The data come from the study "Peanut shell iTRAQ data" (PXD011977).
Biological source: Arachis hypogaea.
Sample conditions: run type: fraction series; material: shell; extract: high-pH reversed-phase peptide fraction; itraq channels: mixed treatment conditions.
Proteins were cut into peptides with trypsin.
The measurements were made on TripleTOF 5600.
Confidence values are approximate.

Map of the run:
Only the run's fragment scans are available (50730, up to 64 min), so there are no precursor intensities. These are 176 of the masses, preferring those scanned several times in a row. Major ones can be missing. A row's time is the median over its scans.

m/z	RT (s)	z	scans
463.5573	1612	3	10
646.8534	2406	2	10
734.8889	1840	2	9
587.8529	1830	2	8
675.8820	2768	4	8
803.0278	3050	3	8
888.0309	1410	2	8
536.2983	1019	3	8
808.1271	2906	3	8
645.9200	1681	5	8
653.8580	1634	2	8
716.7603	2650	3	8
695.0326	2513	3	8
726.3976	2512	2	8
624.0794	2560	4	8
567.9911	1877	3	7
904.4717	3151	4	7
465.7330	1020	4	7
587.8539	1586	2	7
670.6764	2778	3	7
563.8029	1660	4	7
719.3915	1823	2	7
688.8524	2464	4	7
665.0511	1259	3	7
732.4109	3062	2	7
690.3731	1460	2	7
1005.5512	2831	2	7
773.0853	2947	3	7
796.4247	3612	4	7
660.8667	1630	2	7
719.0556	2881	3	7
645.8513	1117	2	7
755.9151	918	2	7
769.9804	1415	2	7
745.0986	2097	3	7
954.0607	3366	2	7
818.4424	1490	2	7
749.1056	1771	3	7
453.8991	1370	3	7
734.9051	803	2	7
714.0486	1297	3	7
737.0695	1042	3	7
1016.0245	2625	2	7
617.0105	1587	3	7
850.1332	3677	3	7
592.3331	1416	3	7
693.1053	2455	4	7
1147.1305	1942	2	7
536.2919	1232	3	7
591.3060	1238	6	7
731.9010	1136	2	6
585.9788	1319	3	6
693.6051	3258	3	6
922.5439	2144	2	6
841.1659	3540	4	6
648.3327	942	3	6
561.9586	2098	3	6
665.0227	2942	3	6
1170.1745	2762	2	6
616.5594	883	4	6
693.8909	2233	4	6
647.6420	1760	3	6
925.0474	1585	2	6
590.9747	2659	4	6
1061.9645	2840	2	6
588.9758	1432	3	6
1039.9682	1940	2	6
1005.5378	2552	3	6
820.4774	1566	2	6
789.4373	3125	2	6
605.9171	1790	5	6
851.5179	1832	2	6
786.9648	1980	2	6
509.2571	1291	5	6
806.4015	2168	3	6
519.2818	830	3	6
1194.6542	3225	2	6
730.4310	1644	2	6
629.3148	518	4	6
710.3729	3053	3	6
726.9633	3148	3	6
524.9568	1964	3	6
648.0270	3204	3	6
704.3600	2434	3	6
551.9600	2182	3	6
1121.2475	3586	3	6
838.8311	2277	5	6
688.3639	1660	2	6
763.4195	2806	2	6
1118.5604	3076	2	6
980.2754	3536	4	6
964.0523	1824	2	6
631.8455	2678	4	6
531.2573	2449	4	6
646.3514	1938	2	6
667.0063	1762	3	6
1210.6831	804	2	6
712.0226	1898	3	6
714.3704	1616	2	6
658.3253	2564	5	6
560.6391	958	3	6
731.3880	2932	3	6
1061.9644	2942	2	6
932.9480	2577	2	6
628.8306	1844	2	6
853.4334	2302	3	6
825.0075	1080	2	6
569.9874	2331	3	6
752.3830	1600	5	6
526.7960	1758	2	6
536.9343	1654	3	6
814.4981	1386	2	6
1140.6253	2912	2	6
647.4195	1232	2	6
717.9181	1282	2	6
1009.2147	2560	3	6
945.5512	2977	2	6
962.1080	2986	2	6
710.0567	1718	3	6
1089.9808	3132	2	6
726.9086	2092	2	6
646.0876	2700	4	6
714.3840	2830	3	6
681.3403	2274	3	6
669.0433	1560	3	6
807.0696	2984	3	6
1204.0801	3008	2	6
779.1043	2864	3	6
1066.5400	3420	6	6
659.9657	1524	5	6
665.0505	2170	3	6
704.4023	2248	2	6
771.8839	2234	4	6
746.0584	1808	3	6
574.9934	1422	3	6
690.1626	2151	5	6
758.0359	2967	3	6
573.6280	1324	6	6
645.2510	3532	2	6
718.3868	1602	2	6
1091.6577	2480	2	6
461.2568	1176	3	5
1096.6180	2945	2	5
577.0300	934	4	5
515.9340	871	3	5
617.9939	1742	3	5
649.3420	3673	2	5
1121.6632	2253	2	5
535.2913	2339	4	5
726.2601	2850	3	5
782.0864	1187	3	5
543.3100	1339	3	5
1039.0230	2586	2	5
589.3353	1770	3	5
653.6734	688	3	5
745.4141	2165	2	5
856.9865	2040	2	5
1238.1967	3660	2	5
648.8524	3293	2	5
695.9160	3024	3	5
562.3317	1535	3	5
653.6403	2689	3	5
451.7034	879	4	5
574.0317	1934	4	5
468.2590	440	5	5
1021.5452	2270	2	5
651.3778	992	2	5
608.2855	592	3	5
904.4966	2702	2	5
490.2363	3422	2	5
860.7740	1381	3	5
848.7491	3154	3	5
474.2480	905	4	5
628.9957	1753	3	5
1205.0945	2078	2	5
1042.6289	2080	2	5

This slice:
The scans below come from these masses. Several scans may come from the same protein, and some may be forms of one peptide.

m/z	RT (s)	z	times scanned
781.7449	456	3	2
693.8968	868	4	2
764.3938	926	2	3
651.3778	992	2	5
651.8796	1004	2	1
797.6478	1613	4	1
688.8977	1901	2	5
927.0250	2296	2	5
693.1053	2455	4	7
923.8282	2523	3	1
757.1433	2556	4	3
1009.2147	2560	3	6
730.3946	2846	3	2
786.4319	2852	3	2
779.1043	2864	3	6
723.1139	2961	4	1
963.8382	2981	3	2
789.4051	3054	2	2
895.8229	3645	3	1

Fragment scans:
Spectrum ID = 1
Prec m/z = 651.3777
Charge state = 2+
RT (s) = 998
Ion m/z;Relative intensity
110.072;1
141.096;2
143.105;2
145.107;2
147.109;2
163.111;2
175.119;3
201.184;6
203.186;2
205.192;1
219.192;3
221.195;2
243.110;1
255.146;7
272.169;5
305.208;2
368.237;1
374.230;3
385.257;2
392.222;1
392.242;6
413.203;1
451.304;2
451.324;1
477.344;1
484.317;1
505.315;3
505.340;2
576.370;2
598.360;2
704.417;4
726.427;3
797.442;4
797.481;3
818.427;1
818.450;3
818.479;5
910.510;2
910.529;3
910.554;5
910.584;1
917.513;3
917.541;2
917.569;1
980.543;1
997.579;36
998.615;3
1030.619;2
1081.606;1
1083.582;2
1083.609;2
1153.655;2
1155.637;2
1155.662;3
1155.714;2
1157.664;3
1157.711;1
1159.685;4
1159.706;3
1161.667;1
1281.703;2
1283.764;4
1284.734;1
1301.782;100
Candidate: [+304.2054]-SLAQNVLPR (confident, 99%)
Peak identities:
175.119 y1
255.146 y2-NH3
272.169 y2
385.257 y3
392.242 b1
484.317 y4
576.370 b3
598.360 y5
704.417 b4
726.427 y6
818.479 b5
910.554 y8
917.541 b6
1030.619 b7
1301.782 parent

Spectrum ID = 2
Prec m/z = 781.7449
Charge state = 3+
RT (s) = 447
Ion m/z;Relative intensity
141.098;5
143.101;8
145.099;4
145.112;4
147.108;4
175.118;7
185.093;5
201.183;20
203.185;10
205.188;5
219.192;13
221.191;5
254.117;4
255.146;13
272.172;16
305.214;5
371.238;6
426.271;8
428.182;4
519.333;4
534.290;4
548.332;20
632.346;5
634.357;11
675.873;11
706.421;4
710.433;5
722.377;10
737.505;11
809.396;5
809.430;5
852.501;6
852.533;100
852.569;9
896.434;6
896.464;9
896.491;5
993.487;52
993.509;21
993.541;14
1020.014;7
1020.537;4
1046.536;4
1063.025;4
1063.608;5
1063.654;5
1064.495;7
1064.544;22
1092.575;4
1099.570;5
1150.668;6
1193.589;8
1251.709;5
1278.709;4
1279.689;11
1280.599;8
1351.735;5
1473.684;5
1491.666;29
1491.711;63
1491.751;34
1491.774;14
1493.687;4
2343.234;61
Candidate: [+304.2054]-K[+304.2054]DPNSEAPSSSTYVPR (confident, 99%)
Peak identities:
175.118 y1
255.146 y2-NH3
272.172 y2
305.214 tag ion
371.238 y3
675.873 b7(2+)
722.377 y6
737.505 b1
809.430 y7
852.533 b2
896.434 y8
896.464 b12-H2O(2+)
993.509 y9
1046.536 y10-H2O
1063.654 b4
1064.544 y10
1150.668 b5
1193.589 y11
1251.709 a6
1279.689 b6
1280.599 y12
1473.684 y14-H2O
1491.711 y14
2343.234 parent

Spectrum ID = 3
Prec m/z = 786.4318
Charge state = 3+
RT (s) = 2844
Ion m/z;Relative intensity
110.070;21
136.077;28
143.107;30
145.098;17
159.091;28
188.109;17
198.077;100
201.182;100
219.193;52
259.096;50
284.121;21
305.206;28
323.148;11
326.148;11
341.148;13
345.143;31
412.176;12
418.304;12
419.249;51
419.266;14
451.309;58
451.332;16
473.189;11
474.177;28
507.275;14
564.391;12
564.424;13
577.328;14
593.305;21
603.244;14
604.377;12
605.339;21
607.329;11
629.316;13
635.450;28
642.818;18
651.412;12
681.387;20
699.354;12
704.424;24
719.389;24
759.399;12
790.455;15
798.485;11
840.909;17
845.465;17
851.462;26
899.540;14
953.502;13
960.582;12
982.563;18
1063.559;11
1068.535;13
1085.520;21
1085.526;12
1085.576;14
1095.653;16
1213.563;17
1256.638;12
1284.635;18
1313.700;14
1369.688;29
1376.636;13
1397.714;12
Candidate: [+304.2054]-NWVFPDQALPADLIK[+304.2054], carrying a sodium ion in place of a proton (+21.982 Da) at an undetermined site (fairly confident, 90%)
Peak identities:
159.091 Imm-W
419.249 b1
451.309 y1
564.391 y2
577.328 a2
605.339 b2
851.462 b4
960.582 y6
1085.526 b6
1213.563 b7
1284.635 b8
1397.714 b9

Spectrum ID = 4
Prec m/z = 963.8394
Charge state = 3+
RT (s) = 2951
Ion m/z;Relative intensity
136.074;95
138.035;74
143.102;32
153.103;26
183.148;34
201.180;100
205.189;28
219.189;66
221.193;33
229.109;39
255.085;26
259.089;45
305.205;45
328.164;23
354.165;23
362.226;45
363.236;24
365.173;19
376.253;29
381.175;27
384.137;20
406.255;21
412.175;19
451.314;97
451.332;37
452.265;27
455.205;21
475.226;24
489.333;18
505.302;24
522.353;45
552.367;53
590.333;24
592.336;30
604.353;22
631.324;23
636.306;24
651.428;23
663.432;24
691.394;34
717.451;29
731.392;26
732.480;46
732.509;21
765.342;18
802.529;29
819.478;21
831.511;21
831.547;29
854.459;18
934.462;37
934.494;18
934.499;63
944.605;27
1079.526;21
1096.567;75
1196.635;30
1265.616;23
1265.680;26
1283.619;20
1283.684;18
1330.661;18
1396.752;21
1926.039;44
Candidate: [+304.2054]-TWVQDYVSLYYASDNEVTK[+304.2054] (confident, 99%)
Peak identities:
136.074 Imm-Y
406.255 b1
451.314 y1
552.367 y2
592.336 b2
651.428 y3
691.394 b3
819.478 b4
934.494 b5
1079.526 b6-H2O
1096.567 y7
1196.635 b7
1265.616 b8-H2O
1330.661 y9
1396.752 b9

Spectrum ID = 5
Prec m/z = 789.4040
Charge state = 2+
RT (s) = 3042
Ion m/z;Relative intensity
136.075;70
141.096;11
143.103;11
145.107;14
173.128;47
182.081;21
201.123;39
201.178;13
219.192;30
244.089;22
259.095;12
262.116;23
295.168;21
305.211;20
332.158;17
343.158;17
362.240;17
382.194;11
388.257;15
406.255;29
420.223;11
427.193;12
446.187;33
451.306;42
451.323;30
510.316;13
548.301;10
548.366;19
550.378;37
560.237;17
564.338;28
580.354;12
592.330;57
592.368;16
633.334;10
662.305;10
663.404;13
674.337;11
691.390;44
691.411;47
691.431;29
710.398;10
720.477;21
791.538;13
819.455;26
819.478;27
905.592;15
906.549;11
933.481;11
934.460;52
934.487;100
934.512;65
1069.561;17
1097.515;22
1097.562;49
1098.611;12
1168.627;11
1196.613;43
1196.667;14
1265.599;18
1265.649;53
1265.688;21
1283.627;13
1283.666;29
Against scan 4, the neutral mass is about 1311.70 Da lighter. The peaks in common include scan 4's b1, b2, b4, b5 and b7.
Candidate: [+304.2054]-TWVQDYVSLY (confident, 99%)
Peak identities:
136.075 Imm-Y
182.081 y1
295.168 y2
305.211 tag ion
382.194 y3
406.255 b1
564.338 a2
592.330 b2
663.404 a3
691.411 b3
819.478 b4
934.487 b5
1069.561 a6
1097.562 b6
1168.627 a7
1196.613 b7
1265.649 b8-H2O
1283.666 b8

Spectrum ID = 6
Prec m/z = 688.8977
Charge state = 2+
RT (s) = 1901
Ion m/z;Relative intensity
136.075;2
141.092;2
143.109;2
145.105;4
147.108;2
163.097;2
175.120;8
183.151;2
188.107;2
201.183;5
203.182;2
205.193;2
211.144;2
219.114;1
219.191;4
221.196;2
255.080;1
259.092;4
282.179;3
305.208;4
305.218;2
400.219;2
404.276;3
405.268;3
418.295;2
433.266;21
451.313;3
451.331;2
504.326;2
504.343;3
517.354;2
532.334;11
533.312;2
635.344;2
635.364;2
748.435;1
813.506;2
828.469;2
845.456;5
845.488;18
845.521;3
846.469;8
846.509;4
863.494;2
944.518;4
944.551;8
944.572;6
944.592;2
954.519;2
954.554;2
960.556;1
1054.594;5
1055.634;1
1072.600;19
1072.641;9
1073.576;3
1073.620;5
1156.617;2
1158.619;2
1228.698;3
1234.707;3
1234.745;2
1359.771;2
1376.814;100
Candidate: [+304.2054]-QVPIAFLER (confident, 99%)
Peak identities:
175.120 y1
282.179 internal PIA
305.208 tag ion
400.219 y3-NH3
405.268 a1
433.266 b1
504.343 a2
532.334 b2
635.344 y5
748.435 y6
813.506 b5
828.469 y7-NH3
845.488 y7
944.551 y8
960.556 b6
1055.634 b7-H2O
1376.814 parent

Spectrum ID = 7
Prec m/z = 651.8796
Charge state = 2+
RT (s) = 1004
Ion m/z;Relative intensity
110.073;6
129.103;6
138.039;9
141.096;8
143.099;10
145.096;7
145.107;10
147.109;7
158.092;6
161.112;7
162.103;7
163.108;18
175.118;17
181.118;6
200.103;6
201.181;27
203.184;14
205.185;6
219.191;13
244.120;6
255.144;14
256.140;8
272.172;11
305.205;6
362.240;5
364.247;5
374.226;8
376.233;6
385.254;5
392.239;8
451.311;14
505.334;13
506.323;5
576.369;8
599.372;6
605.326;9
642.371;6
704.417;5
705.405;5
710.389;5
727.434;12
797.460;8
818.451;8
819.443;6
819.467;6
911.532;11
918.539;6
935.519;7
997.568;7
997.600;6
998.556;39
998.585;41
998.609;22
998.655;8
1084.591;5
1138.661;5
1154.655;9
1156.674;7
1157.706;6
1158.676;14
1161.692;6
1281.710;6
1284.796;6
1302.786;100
Against scan 1, this peptide measures about 1.00 Da heavier. The peaks in common include that scan's b1, b3, b4, y1, y2 and y3.
Candidate: [+304.2054]-SLAQN[+0.9840]VLPR (leaning, 70%); [+304.2054]-SLAQ[+0.9840]NVLPR (doubtful, 20%); [+304.2054]-SLAQNVLPR selected as M+1 (doubtful, 5%)
Peak identities under the best match:
158.092 y1-NH3
175.118 y1
255.144 y2-NH3
272.172 y2
364.247 a1
385.254 y3
392.239 b1
505.334 b2
576.369 b3
704.417 b4
710.389 y6-NH3
819.443 b5
911.532 y8

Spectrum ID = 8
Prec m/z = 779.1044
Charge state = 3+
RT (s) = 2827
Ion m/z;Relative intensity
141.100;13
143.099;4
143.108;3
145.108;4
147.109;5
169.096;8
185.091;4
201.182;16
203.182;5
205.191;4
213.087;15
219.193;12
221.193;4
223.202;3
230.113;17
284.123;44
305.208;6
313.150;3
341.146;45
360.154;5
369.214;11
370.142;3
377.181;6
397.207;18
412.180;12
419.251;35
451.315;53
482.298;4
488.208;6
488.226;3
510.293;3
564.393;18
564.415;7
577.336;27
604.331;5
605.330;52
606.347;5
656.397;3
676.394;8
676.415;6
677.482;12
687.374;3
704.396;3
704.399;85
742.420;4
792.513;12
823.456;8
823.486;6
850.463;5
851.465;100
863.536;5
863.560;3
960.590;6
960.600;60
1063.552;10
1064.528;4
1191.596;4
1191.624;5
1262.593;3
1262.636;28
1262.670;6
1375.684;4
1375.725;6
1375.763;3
Against scan 3, the neutral mass is about 21.98 Da lighter. Recurring here: that scan's b1, b2, b4, y1, y2 and y6. Shifted by that mass: that scan's b6 to 1063.552, b7 to 1191.596, b8 to 1262.636, b9 to 1375.725.
Candidate: [+304.2054]-NWVFPDQALPADLIK[+304.2054] (confident, 99%)
Peak identities:
141.100 internal PA-CO
169.096 internal PA
185.091 internal PD-CO
213.087 internal PD
284.123 internal PAD
341.146 internal PDQ
360.154 internal FPD
397.207 internal LPAD
412.180 internal PDQA
419.251 b1
451.315 y1
488.208 internal FPDQ
564.393 y2
577.336 a2
605.330 b2
676.415 a3
677.482 y3
687.374 b3-NH3
704.399 b3
792.513 y4
851.465 b4
863.560 y5
960.600 y6
1063.552 b6
1191.596 b7
1262.636 b8
1375.725 b9

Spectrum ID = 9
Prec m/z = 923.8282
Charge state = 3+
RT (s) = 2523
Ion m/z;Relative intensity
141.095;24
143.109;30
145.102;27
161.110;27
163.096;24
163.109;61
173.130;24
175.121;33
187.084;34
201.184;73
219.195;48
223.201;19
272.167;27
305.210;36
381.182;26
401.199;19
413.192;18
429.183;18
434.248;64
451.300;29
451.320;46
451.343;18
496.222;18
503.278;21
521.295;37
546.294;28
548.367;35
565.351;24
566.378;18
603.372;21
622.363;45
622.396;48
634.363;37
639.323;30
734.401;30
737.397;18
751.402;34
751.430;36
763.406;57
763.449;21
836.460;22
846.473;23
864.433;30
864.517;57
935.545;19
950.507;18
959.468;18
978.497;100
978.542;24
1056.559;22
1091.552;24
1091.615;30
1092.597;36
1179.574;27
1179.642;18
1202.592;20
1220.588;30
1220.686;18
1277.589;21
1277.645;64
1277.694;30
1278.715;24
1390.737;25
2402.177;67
Candidate: [+304.2054]-ESLETNLEGLTVDEALEGNK[+304.2054] (tentative, 50%); [+304.2054]-ESLETNLEGLTVDEAIEGNK[+304.2054] (tentative, 50%)
These differ only by I and L, which have the same mass.
Peak identities under the best match:
305.210 tag ion
401.199 internal EGLT
434.248 b1
451.320 y1
503.278 b2-H2O
521.295 b2
565.351 y2
634.363 b3
734.401 y4-NH3
751.430 y4
763.406 b4
864.517 y5
935.545 y6
950.507 a6
978.497 b6
1277.645 b9
1390.737 b10

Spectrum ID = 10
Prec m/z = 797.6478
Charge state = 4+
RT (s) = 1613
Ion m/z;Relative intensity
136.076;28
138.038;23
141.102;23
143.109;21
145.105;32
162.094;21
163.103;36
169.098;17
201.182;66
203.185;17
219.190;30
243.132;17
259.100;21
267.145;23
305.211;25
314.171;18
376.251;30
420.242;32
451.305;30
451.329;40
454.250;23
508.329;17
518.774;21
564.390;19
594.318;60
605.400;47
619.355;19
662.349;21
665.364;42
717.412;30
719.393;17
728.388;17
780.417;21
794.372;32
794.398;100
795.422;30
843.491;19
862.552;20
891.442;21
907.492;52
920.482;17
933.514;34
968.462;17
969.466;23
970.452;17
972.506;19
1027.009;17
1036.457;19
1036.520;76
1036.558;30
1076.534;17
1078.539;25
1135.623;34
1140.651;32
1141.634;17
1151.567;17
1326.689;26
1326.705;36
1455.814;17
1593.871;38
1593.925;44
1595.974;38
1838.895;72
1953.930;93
Candidate: [+304.2054]-AM[+15.9949]AAEIEVVDGPNDEGEMFTRPGK[+304.2054] (confident, 99%)
Peak identities:
305.211 tag ion
314.171 internal AEI
376.251 b1
594.318 b3
605.400 y3
665.364 b4
728.388 y10(2+)
794.398 b5
843.491 b6-CH4SO
862.552 y5
891.442 y13(2+)
907.492 b6
968.462 y15-H2O(2+)
1027.009 y16(2+)
1036.520 b7
1076.534 y17(2+)
1140.651 y7
1326.705 y9
1838.895 y14
1953.930 y15

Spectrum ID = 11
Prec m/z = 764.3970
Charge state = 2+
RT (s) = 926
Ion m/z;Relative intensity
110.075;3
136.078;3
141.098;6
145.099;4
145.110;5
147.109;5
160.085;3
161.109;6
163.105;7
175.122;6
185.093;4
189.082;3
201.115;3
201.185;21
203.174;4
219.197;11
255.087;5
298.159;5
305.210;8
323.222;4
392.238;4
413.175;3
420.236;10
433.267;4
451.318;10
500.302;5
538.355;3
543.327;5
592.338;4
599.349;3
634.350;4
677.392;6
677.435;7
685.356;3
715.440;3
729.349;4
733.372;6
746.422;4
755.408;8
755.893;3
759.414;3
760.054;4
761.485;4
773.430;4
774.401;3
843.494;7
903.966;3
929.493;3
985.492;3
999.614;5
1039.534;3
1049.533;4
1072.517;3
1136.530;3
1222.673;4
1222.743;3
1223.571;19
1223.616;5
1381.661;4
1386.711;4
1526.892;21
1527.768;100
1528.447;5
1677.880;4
Candidate: [+304.2054]-SSFETESPLAR (fairly confident, 90%)
Peak identities:
175.122 y1
392.238 b1
543.327 y5
755.408 parent-H2O(2+)
755.893 parent-NH3(2+)
773.430 y7
985.492 b6
1049.533 y9
1072.517 b7

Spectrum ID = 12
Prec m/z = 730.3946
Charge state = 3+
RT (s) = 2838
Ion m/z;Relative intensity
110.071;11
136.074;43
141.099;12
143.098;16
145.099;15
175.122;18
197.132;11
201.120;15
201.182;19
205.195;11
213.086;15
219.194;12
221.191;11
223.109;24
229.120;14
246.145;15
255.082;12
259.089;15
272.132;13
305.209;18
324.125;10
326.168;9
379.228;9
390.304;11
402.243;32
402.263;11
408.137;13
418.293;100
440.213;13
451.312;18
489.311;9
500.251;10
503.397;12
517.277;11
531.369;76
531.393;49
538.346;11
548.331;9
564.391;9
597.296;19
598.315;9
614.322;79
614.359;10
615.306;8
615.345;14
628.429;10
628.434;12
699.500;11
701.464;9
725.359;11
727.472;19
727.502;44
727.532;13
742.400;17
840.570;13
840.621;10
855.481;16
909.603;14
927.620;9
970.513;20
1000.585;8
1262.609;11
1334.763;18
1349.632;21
Candidate: [+304.2054]-LLPVISYEDLQPDINR (confident, 99%)
Peak identities:
136.074 Imm-Y
213.086 internal PD
229.120 internal DL
272.132 y2-NH3
390.304 a1
402.243 y3
408.137 internal YED
418.293 b1
440.213 internal PDIN
500.251 y4-NH3
517.277 y4
597.296 y5-NH3
614.322 y5
628.434 b3
725.359 y6-NH3
727.502 b4
840.570 b5
855.481 y7
909.603 b6-H2O
927.620 b6
970.513 y8
1262.609 y10
1334.763 b9
1349.632 y11

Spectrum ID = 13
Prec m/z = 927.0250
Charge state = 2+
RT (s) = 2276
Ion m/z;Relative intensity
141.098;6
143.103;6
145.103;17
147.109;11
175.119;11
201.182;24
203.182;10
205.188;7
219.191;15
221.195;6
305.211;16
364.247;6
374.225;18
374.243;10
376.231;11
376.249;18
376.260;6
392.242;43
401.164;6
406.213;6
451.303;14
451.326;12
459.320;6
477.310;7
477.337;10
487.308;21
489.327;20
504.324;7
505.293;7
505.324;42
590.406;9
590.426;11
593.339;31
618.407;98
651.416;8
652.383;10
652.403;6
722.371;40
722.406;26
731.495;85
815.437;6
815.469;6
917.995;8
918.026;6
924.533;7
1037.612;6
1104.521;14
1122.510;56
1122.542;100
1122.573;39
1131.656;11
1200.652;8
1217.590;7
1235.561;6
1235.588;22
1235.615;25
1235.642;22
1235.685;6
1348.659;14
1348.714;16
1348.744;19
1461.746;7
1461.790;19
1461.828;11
Candidate: [+304.2054]-SLLLPTSDEGLTFR (confident, 99%)
Peak identities:
175.119 y1
305.211 tag ion
364.247 a1
392.242 b1
401.164 internal PTSD
406.213 y3-NH3
477.337 a2
505.324 b2
590.426 a3
593.339 y5
618.407 b3
722.371 y6
722.406 y13-H2O(2+)
731.495 b4
918.026 parent-H2O(2+)
1104.521 y10-H2O
1122.542 y10
1131.656 b8
1235.615 y11
1348.714 y12
1461.790 y13

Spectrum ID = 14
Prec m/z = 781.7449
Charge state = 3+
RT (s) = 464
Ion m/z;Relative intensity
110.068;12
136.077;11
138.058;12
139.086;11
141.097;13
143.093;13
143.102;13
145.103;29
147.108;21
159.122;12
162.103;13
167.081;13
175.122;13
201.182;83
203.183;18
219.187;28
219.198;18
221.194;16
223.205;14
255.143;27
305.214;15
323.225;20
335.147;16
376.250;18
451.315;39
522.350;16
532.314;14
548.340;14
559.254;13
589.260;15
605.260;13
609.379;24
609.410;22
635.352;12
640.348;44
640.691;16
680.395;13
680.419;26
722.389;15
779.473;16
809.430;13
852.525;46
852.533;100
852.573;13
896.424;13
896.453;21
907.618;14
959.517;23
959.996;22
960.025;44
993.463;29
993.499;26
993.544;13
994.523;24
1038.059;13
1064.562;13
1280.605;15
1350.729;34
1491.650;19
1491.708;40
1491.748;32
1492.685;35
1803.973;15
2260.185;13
Same precursor as scan 2 and at about the same time. The peaks in common include scan 2's b2, y1, y6, y7, y8, y9, y12 and y14.
Candidate: [+304.2054]-K[+304.2054]DPNSEAPSSSTYVPR (confident, 99%)
Peak identities:
136.077 Imm-Y
175.122 y1
255.143 y2-NH3
305.214 tag ion
532.314 b4(2+)
635.352 y5
640.348 b6(2+)
722.389 y6
809.430 y7
852.533 b2
896.453 y8
993.499 y9
1280.605 y12
1350.729 b7
1491.708 y14

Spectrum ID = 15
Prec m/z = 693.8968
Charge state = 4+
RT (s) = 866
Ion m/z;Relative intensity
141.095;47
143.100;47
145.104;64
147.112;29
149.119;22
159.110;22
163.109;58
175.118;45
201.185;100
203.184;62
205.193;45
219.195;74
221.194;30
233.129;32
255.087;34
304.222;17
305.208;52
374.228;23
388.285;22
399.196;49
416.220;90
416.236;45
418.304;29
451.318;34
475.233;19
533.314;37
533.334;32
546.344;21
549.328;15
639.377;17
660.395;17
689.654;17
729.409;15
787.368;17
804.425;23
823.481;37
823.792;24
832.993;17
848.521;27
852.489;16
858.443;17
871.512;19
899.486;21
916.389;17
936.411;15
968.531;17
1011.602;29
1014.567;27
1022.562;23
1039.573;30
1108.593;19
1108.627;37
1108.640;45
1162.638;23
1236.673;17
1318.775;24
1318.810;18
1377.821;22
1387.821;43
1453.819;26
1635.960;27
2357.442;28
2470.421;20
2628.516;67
Candidate: [+304.2054]-IDRGEFK[+304.2054]PLPYK[+304.2054]PGSR (confident, 99%)
Peak identities:
175.118 y1
399.196 y4-NH3
416.220 y4
418.304 b1
533.314 b2
689.654 parent-NH3(4+)
729.409 b4-NH3
832.993 b9(2+)
848.521 y5
1011.602 y6
1022.562 b6
1108.640 y7
1318.775 y9
2357.442 b12

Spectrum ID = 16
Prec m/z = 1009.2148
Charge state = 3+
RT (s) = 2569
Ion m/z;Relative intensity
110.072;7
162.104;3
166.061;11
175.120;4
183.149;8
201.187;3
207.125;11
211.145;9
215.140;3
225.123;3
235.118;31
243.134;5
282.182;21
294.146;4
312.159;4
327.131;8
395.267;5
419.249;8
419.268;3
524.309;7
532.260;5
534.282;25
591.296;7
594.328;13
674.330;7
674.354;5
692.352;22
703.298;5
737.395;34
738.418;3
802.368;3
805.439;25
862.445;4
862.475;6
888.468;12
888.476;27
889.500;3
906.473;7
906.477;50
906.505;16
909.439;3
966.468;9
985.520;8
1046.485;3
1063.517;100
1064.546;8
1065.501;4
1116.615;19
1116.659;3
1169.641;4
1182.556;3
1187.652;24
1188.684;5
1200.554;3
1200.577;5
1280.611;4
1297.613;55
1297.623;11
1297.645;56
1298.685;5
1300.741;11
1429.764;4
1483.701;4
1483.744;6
Candidate: [+304.2054]-NDGTLTPLAIELSVPHPGGDTFGAVSR (confident, 99%)
Peak identities:
110.072 Imm-H
175.120 y1
183.149 internal PL-CO
207.125 internal PH-CO
211.145 internal PL
215.140 internal TL
225.123 internal IE-H2O
235.118 internal PH
243.134 internal IE
282.182 internal PLA
327.131 internal PGGD
395.267 internal PLAI
419.249 b1
524.309 internal PLAIE
532.260 y11(2+)
534.282 b2
591.296 b3
674.330 b4-H2O
692.352 b4
737.395 y7
805.439 b5
888.476 b6-H2O
906.477 b6
909.439 y9
966.468 y10
985.520 b7-H2O
1046.485 y11-NH3
1063.517 y11
1116.615 b8
1169.641 b9-H2O
1182.556 y12-H2O
1187.652 b9
1200.577 y12
1280.611 y13-NH3
1297.623 y13
1300.741 b10
1429.764 b11
1483.744 y15

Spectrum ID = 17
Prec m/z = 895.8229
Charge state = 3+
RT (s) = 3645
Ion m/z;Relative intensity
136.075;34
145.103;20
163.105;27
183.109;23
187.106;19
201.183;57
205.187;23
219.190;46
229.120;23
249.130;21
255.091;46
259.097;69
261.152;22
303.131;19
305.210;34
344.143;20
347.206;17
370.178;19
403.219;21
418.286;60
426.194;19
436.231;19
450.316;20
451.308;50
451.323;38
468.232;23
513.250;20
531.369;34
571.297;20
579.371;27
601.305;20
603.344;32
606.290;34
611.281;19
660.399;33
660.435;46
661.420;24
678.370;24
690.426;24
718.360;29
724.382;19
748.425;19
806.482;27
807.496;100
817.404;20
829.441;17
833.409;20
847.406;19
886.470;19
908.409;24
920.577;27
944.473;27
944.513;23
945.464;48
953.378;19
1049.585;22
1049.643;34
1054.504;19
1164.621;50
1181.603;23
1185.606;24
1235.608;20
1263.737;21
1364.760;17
Candidate: [+304.2054]-ILEFIEDVTSNADQVQQK[+304.2054] (fairly confident, 90%)
Peak identities:
451.323 y1
579.371 y2
660.435 b3
807.496 b4
920.577 b5
1049.585 y6
1263.737 b8
1364.760 b9

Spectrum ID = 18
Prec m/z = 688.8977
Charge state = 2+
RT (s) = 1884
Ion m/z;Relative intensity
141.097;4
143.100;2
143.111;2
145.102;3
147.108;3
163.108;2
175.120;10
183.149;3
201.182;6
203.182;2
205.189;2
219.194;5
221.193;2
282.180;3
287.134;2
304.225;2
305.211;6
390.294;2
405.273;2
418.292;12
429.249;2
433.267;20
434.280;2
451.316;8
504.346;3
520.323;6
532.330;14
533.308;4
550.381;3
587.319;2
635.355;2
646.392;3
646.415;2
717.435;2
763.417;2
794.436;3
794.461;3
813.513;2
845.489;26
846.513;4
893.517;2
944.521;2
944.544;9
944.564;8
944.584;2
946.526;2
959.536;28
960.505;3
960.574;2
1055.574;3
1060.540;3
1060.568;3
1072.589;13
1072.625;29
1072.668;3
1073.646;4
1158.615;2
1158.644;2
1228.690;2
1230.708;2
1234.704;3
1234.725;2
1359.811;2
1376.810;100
The same precursor as scan 6 and at about the same time. The peaks in common include that scan's b1, b2, b5, b6, y1, y5, y7 and y8.
Candidate: [+304.2054]-QVPIAFLER (confident, 99%)
Peak identities:
175.120 y1
282.180 internal PIA
287.134 y2-NH3
305.211 tag ion
405.273 a1
429.249 internal PIAF
433.267 b1
504.346 a2
532.330 b2
635.355 y5
813.513 b5
845.489 y7
944.564 y8
960.574 b6
1073.646 b7

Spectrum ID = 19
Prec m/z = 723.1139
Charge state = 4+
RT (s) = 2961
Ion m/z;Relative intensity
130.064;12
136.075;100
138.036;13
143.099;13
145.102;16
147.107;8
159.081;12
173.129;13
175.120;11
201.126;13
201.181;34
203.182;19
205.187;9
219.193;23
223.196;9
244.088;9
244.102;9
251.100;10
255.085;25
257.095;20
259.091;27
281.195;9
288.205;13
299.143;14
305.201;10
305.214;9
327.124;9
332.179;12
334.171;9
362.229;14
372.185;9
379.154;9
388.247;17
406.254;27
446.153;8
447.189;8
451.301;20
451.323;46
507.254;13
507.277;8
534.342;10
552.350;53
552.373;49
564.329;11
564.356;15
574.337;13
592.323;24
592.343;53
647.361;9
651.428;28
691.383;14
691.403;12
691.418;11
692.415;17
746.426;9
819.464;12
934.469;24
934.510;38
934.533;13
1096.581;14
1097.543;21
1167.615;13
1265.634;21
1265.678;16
Same neutral mass as scan 4, in a different charge state and at about the same time. Recurring here: that scan's b2, b3, b4, b5, y1, y2, y3 and y7.
Candidate: [+304.2054]-TWVQDYVSLYYASDNEVTK[+304.2054] (confident, 99%)
Peak identities:
136.075 Imm-Y
305.214 tag ion
406.254 b1
446.153 internal SDNE
451.323 y1
552.373 y2
564.356 a2
574.337 b2-H2O
592.343 b2
651.428 y3
691.403 b3
819.464 b4
934.510 b5
1096.581 y7
1097.543 b6
1167.615 y8
1265.634 b8-H2O

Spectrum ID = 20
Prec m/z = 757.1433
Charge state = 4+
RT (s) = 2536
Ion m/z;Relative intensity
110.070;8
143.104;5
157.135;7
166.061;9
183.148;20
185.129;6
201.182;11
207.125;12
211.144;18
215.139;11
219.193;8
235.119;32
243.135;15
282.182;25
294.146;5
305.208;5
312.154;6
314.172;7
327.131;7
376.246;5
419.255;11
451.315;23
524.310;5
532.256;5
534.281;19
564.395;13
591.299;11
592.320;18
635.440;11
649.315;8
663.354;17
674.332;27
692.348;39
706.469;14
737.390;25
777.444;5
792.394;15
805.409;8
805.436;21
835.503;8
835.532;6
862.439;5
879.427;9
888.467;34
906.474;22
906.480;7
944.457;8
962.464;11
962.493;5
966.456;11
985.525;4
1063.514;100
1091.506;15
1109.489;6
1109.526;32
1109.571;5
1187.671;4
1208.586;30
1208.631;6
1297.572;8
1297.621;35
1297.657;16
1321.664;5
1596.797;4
Same neutral mass as scan 16, in a different charge state. Recurring here: that scan's b5, b6, b9, y7, y10, y11, y11(2+) and y13.
Candidate: [+304.2054]-NDGTLTPLAIELSVPHPGGDTFGAVSR (confident, 99%)
Peak identities:
110.070 Imm-H
157.135 internal LA-CO
183.148 internal PL-CO
185.129 internal LA
207.125 internal PH-CO
211.144 internal PL
215.139 internal TL
235.119 internal PH
282.182 internal PLA
314.172 internal AIE
327.131 internal PGGD
419.255 b1
532.256 y11(2+)
534.281 b2
591.299 b3
649.315 y13(2+)
674.332 b4-H2O
692.348 b4
737.390 y7
805.436 b5
888.467 b6-H2O
906.480 b6
966.456 y10
985.525 b7-H2O
1063.514 y11
1187.671 b9
1297.621 y13
1297.657 b23(2+)
1596.797 y16
Further peaks fit a co-eluting peptide: [+304.2054]-ATDAESTEVILEAALK[+304.2054]/3 at m/z 757.09, with y1 451.315, b3 592.320, y3 635.440, b4 663.354, y4 706.469, b6 879.427, b8 1109.526, b9 1208.586, b10 1321.664

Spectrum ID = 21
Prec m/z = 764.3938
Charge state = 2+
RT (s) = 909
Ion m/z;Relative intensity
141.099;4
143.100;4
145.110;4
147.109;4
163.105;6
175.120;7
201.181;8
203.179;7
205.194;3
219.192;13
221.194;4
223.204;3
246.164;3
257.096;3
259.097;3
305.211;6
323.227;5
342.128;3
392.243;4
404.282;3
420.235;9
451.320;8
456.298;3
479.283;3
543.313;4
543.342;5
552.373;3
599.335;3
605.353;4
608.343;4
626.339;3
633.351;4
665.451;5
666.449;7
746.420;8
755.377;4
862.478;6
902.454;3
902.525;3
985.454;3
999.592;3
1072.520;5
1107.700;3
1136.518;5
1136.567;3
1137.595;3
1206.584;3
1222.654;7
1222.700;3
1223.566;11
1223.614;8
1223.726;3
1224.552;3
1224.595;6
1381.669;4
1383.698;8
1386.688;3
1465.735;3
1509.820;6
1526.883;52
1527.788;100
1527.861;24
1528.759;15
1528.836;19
The same precursor as scan 11 and at about the same time. Shared peaks include scan 11's b1, b7 and y1.
Candidate: [+304.2054]-SSFETESPLAR (fairly confident, 90%)
Peak identities:
175.120 y1
392.243 b1
456.298 y4
479.283 b2
608.343 b3-H2O
626.339 b3
755.377 b4
902.454 y8
1072.520 b7
1136.567 y10

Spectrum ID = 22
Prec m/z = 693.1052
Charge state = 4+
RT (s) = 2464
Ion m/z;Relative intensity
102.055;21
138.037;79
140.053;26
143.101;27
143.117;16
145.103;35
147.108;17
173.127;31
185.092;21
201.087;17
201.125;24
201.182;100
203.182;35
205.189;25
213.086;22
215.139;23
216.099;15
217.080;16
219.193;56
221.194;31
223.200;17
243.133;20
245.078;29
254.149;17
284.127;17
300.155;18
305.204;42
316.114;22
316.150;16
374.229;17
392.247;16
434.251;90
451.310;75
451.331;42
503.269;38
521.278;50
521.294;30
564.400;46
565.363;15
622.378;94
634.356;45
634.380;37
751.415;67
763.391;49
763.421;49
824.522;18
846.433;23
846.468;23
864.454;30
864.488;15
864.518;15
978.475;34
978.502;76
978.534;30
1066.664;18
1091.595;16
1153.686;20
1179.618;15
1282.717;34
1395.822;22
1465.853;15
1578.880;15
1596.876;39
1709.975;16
Candidate: [+304.2054]-ESLETNLEGLTVDEALEGNK[+304.2054] (tentative, 50%); [+304.2054]-ESLETNLEGLTVDEAIEGNK[+304.2054] (tentative, 50%)
These differ only by I and L, which have the same mass.
Peak identities under the best match:
102.055 Imm-E
300.155 internal LEG
316.114 internal DEA
316.150 internal TVD
434.251 b1
451.310 y1
503.269 b2-H2O
521.294 b2
565.363 y2
622.378 y3
634.380 b3
751.415 y4
763.421 b4
846.468 b5-H2O
864.454 b5
864.518 y5
978.502 b6
1091.595 b7
1179.618 y8

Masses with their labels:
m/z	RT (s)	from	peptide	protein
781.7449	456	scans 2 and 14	[+304.2054]-K[+304.2054]DPNSEAPSSSTYVPR	Lipoxygenase (A0A6B9V5K7)
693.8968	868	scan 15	[+304.2054]-IDRGEFK[+304.2054]PLPYK[+304.2054]PGSR	Glucose-6-phosphate 1-dehydrogenase (A0A445EUJ0)
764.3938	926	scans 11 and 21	[+304.2054]-SSFETESPLAR	Glucose-6-phosphate 1-dehydrogenase (A0A445EUJ0)
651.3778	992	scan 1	[+304.2054]-SLAQNVLPR	Lipoxygenase (A0A6B9V5K7)
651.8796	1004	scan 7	[+304.2054]-SLAQN[+0.9840]VLPR (modification uncertain)	Lipoxygenase (A0A6B9V5K7)
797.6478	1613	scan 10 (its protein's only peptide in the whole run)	[+304.2054]-AM[+15.9949]AAEIEVVDGPNDEGEMFTRPGK[+304.2054]	Cytochrome c domain-containing protein (A0A445EV57) (rests on one peptide)
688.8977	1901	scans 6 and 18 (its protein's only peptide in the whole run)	[+304.2054]-QVPIAFLER	Vesicle-associated membrane protein (A0A445DH96) (rests on one peptide)
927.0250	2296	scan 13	[+304.2054]-SLLLPTSDEGLTFR	Lipoxygenase (A0A6B9V5K7)
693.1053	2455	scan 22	[+304.2054]-ESLETNLEGLTVDEALEGNK[+304.2054] (I or L uncertain)	Lipoxygenase (A0A6B9V5K7)
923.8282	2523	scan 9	[+304.2054]-ESLETNLEGLTVDEALEGNK[+304.2054] (I or L uncertain)	Lipoxygenase (A0A6B9V5K7)
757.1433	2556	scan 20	[+304.2054]-NDGTLTPLAIELSVPHPGGDTFGAVSR	Lipoxygenase (A0A6B9V5K7)
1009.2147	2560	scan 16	[+304.2054]-NDGTLTPLAIELSVPHPGGDTFGAVSR	Lipoxygenase (A0A6B9V5K7)
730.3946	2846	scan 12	[+304.2054]-LLPVISYEDLQPDINR	Indole-3-acetic acid-amido synthetase (A0A445DYW9)
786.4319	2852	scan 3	[+304.2054]-NWVFPDQALPADLIK[+304.2054] and a sodium ion in place of a proton (+21.982 Da), position not fixed by the fragments	Lipoxygenase (A0A6B9V5K7)
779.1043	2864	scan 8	[+304.2054]-NWVFPDQALPADLIK[+304.2054]	Lipoxygenase (A0A6B9V5K7)
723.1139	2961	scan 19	[+304.2054]-TWVQDYVSLYYASDNEVTK[+304.2054]	Lipoxygenase (A0A6B9V5K7)
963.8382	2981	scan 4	[+304.2054]-TWVQDYVSLYYASDNEVTK[+304.2054]	Lipoxygenase (A0A6B9V5K7)
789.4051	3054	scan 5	[+304.2054]-TWVQDYVSLY	Lipoxygenase (A0A6B9V5K7)
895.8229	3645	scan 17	[+304.2054]-ILEFIEDVTSNADQVQQK[+304.2054]	Indole-3-acetic acid-amido synthetase (A0A445DYW9)

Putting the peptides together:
- Scans 1, 2, 3, 4, 5, 7, 8, 9, 13, 14, 16, 19, 20 and 22: 8 peptides of Lipoxygenase (DS421_19g647410, A0A6B9V5K7). These scans cover residues 257-272, 291-299, 413-432, 468-494, 602-616, 652-670 and 846-859 of its 867 residues.
- Scans 11, 15 and 21: 2 peptides of Glucose-6-phosphate 1-dehydrogenase (Ahy_A01g003929, A0A445EUJ0). These scans cover residues 12-22 and 441-456 of its 961 residues.
- Scans 12 and 17: 2 peptides of Indole-3-acetic acid-amido synthetase (Ahy_A03g014917, A0A445DYW9). These scans cover residues 17-34 and 66-81 of its 604 residues.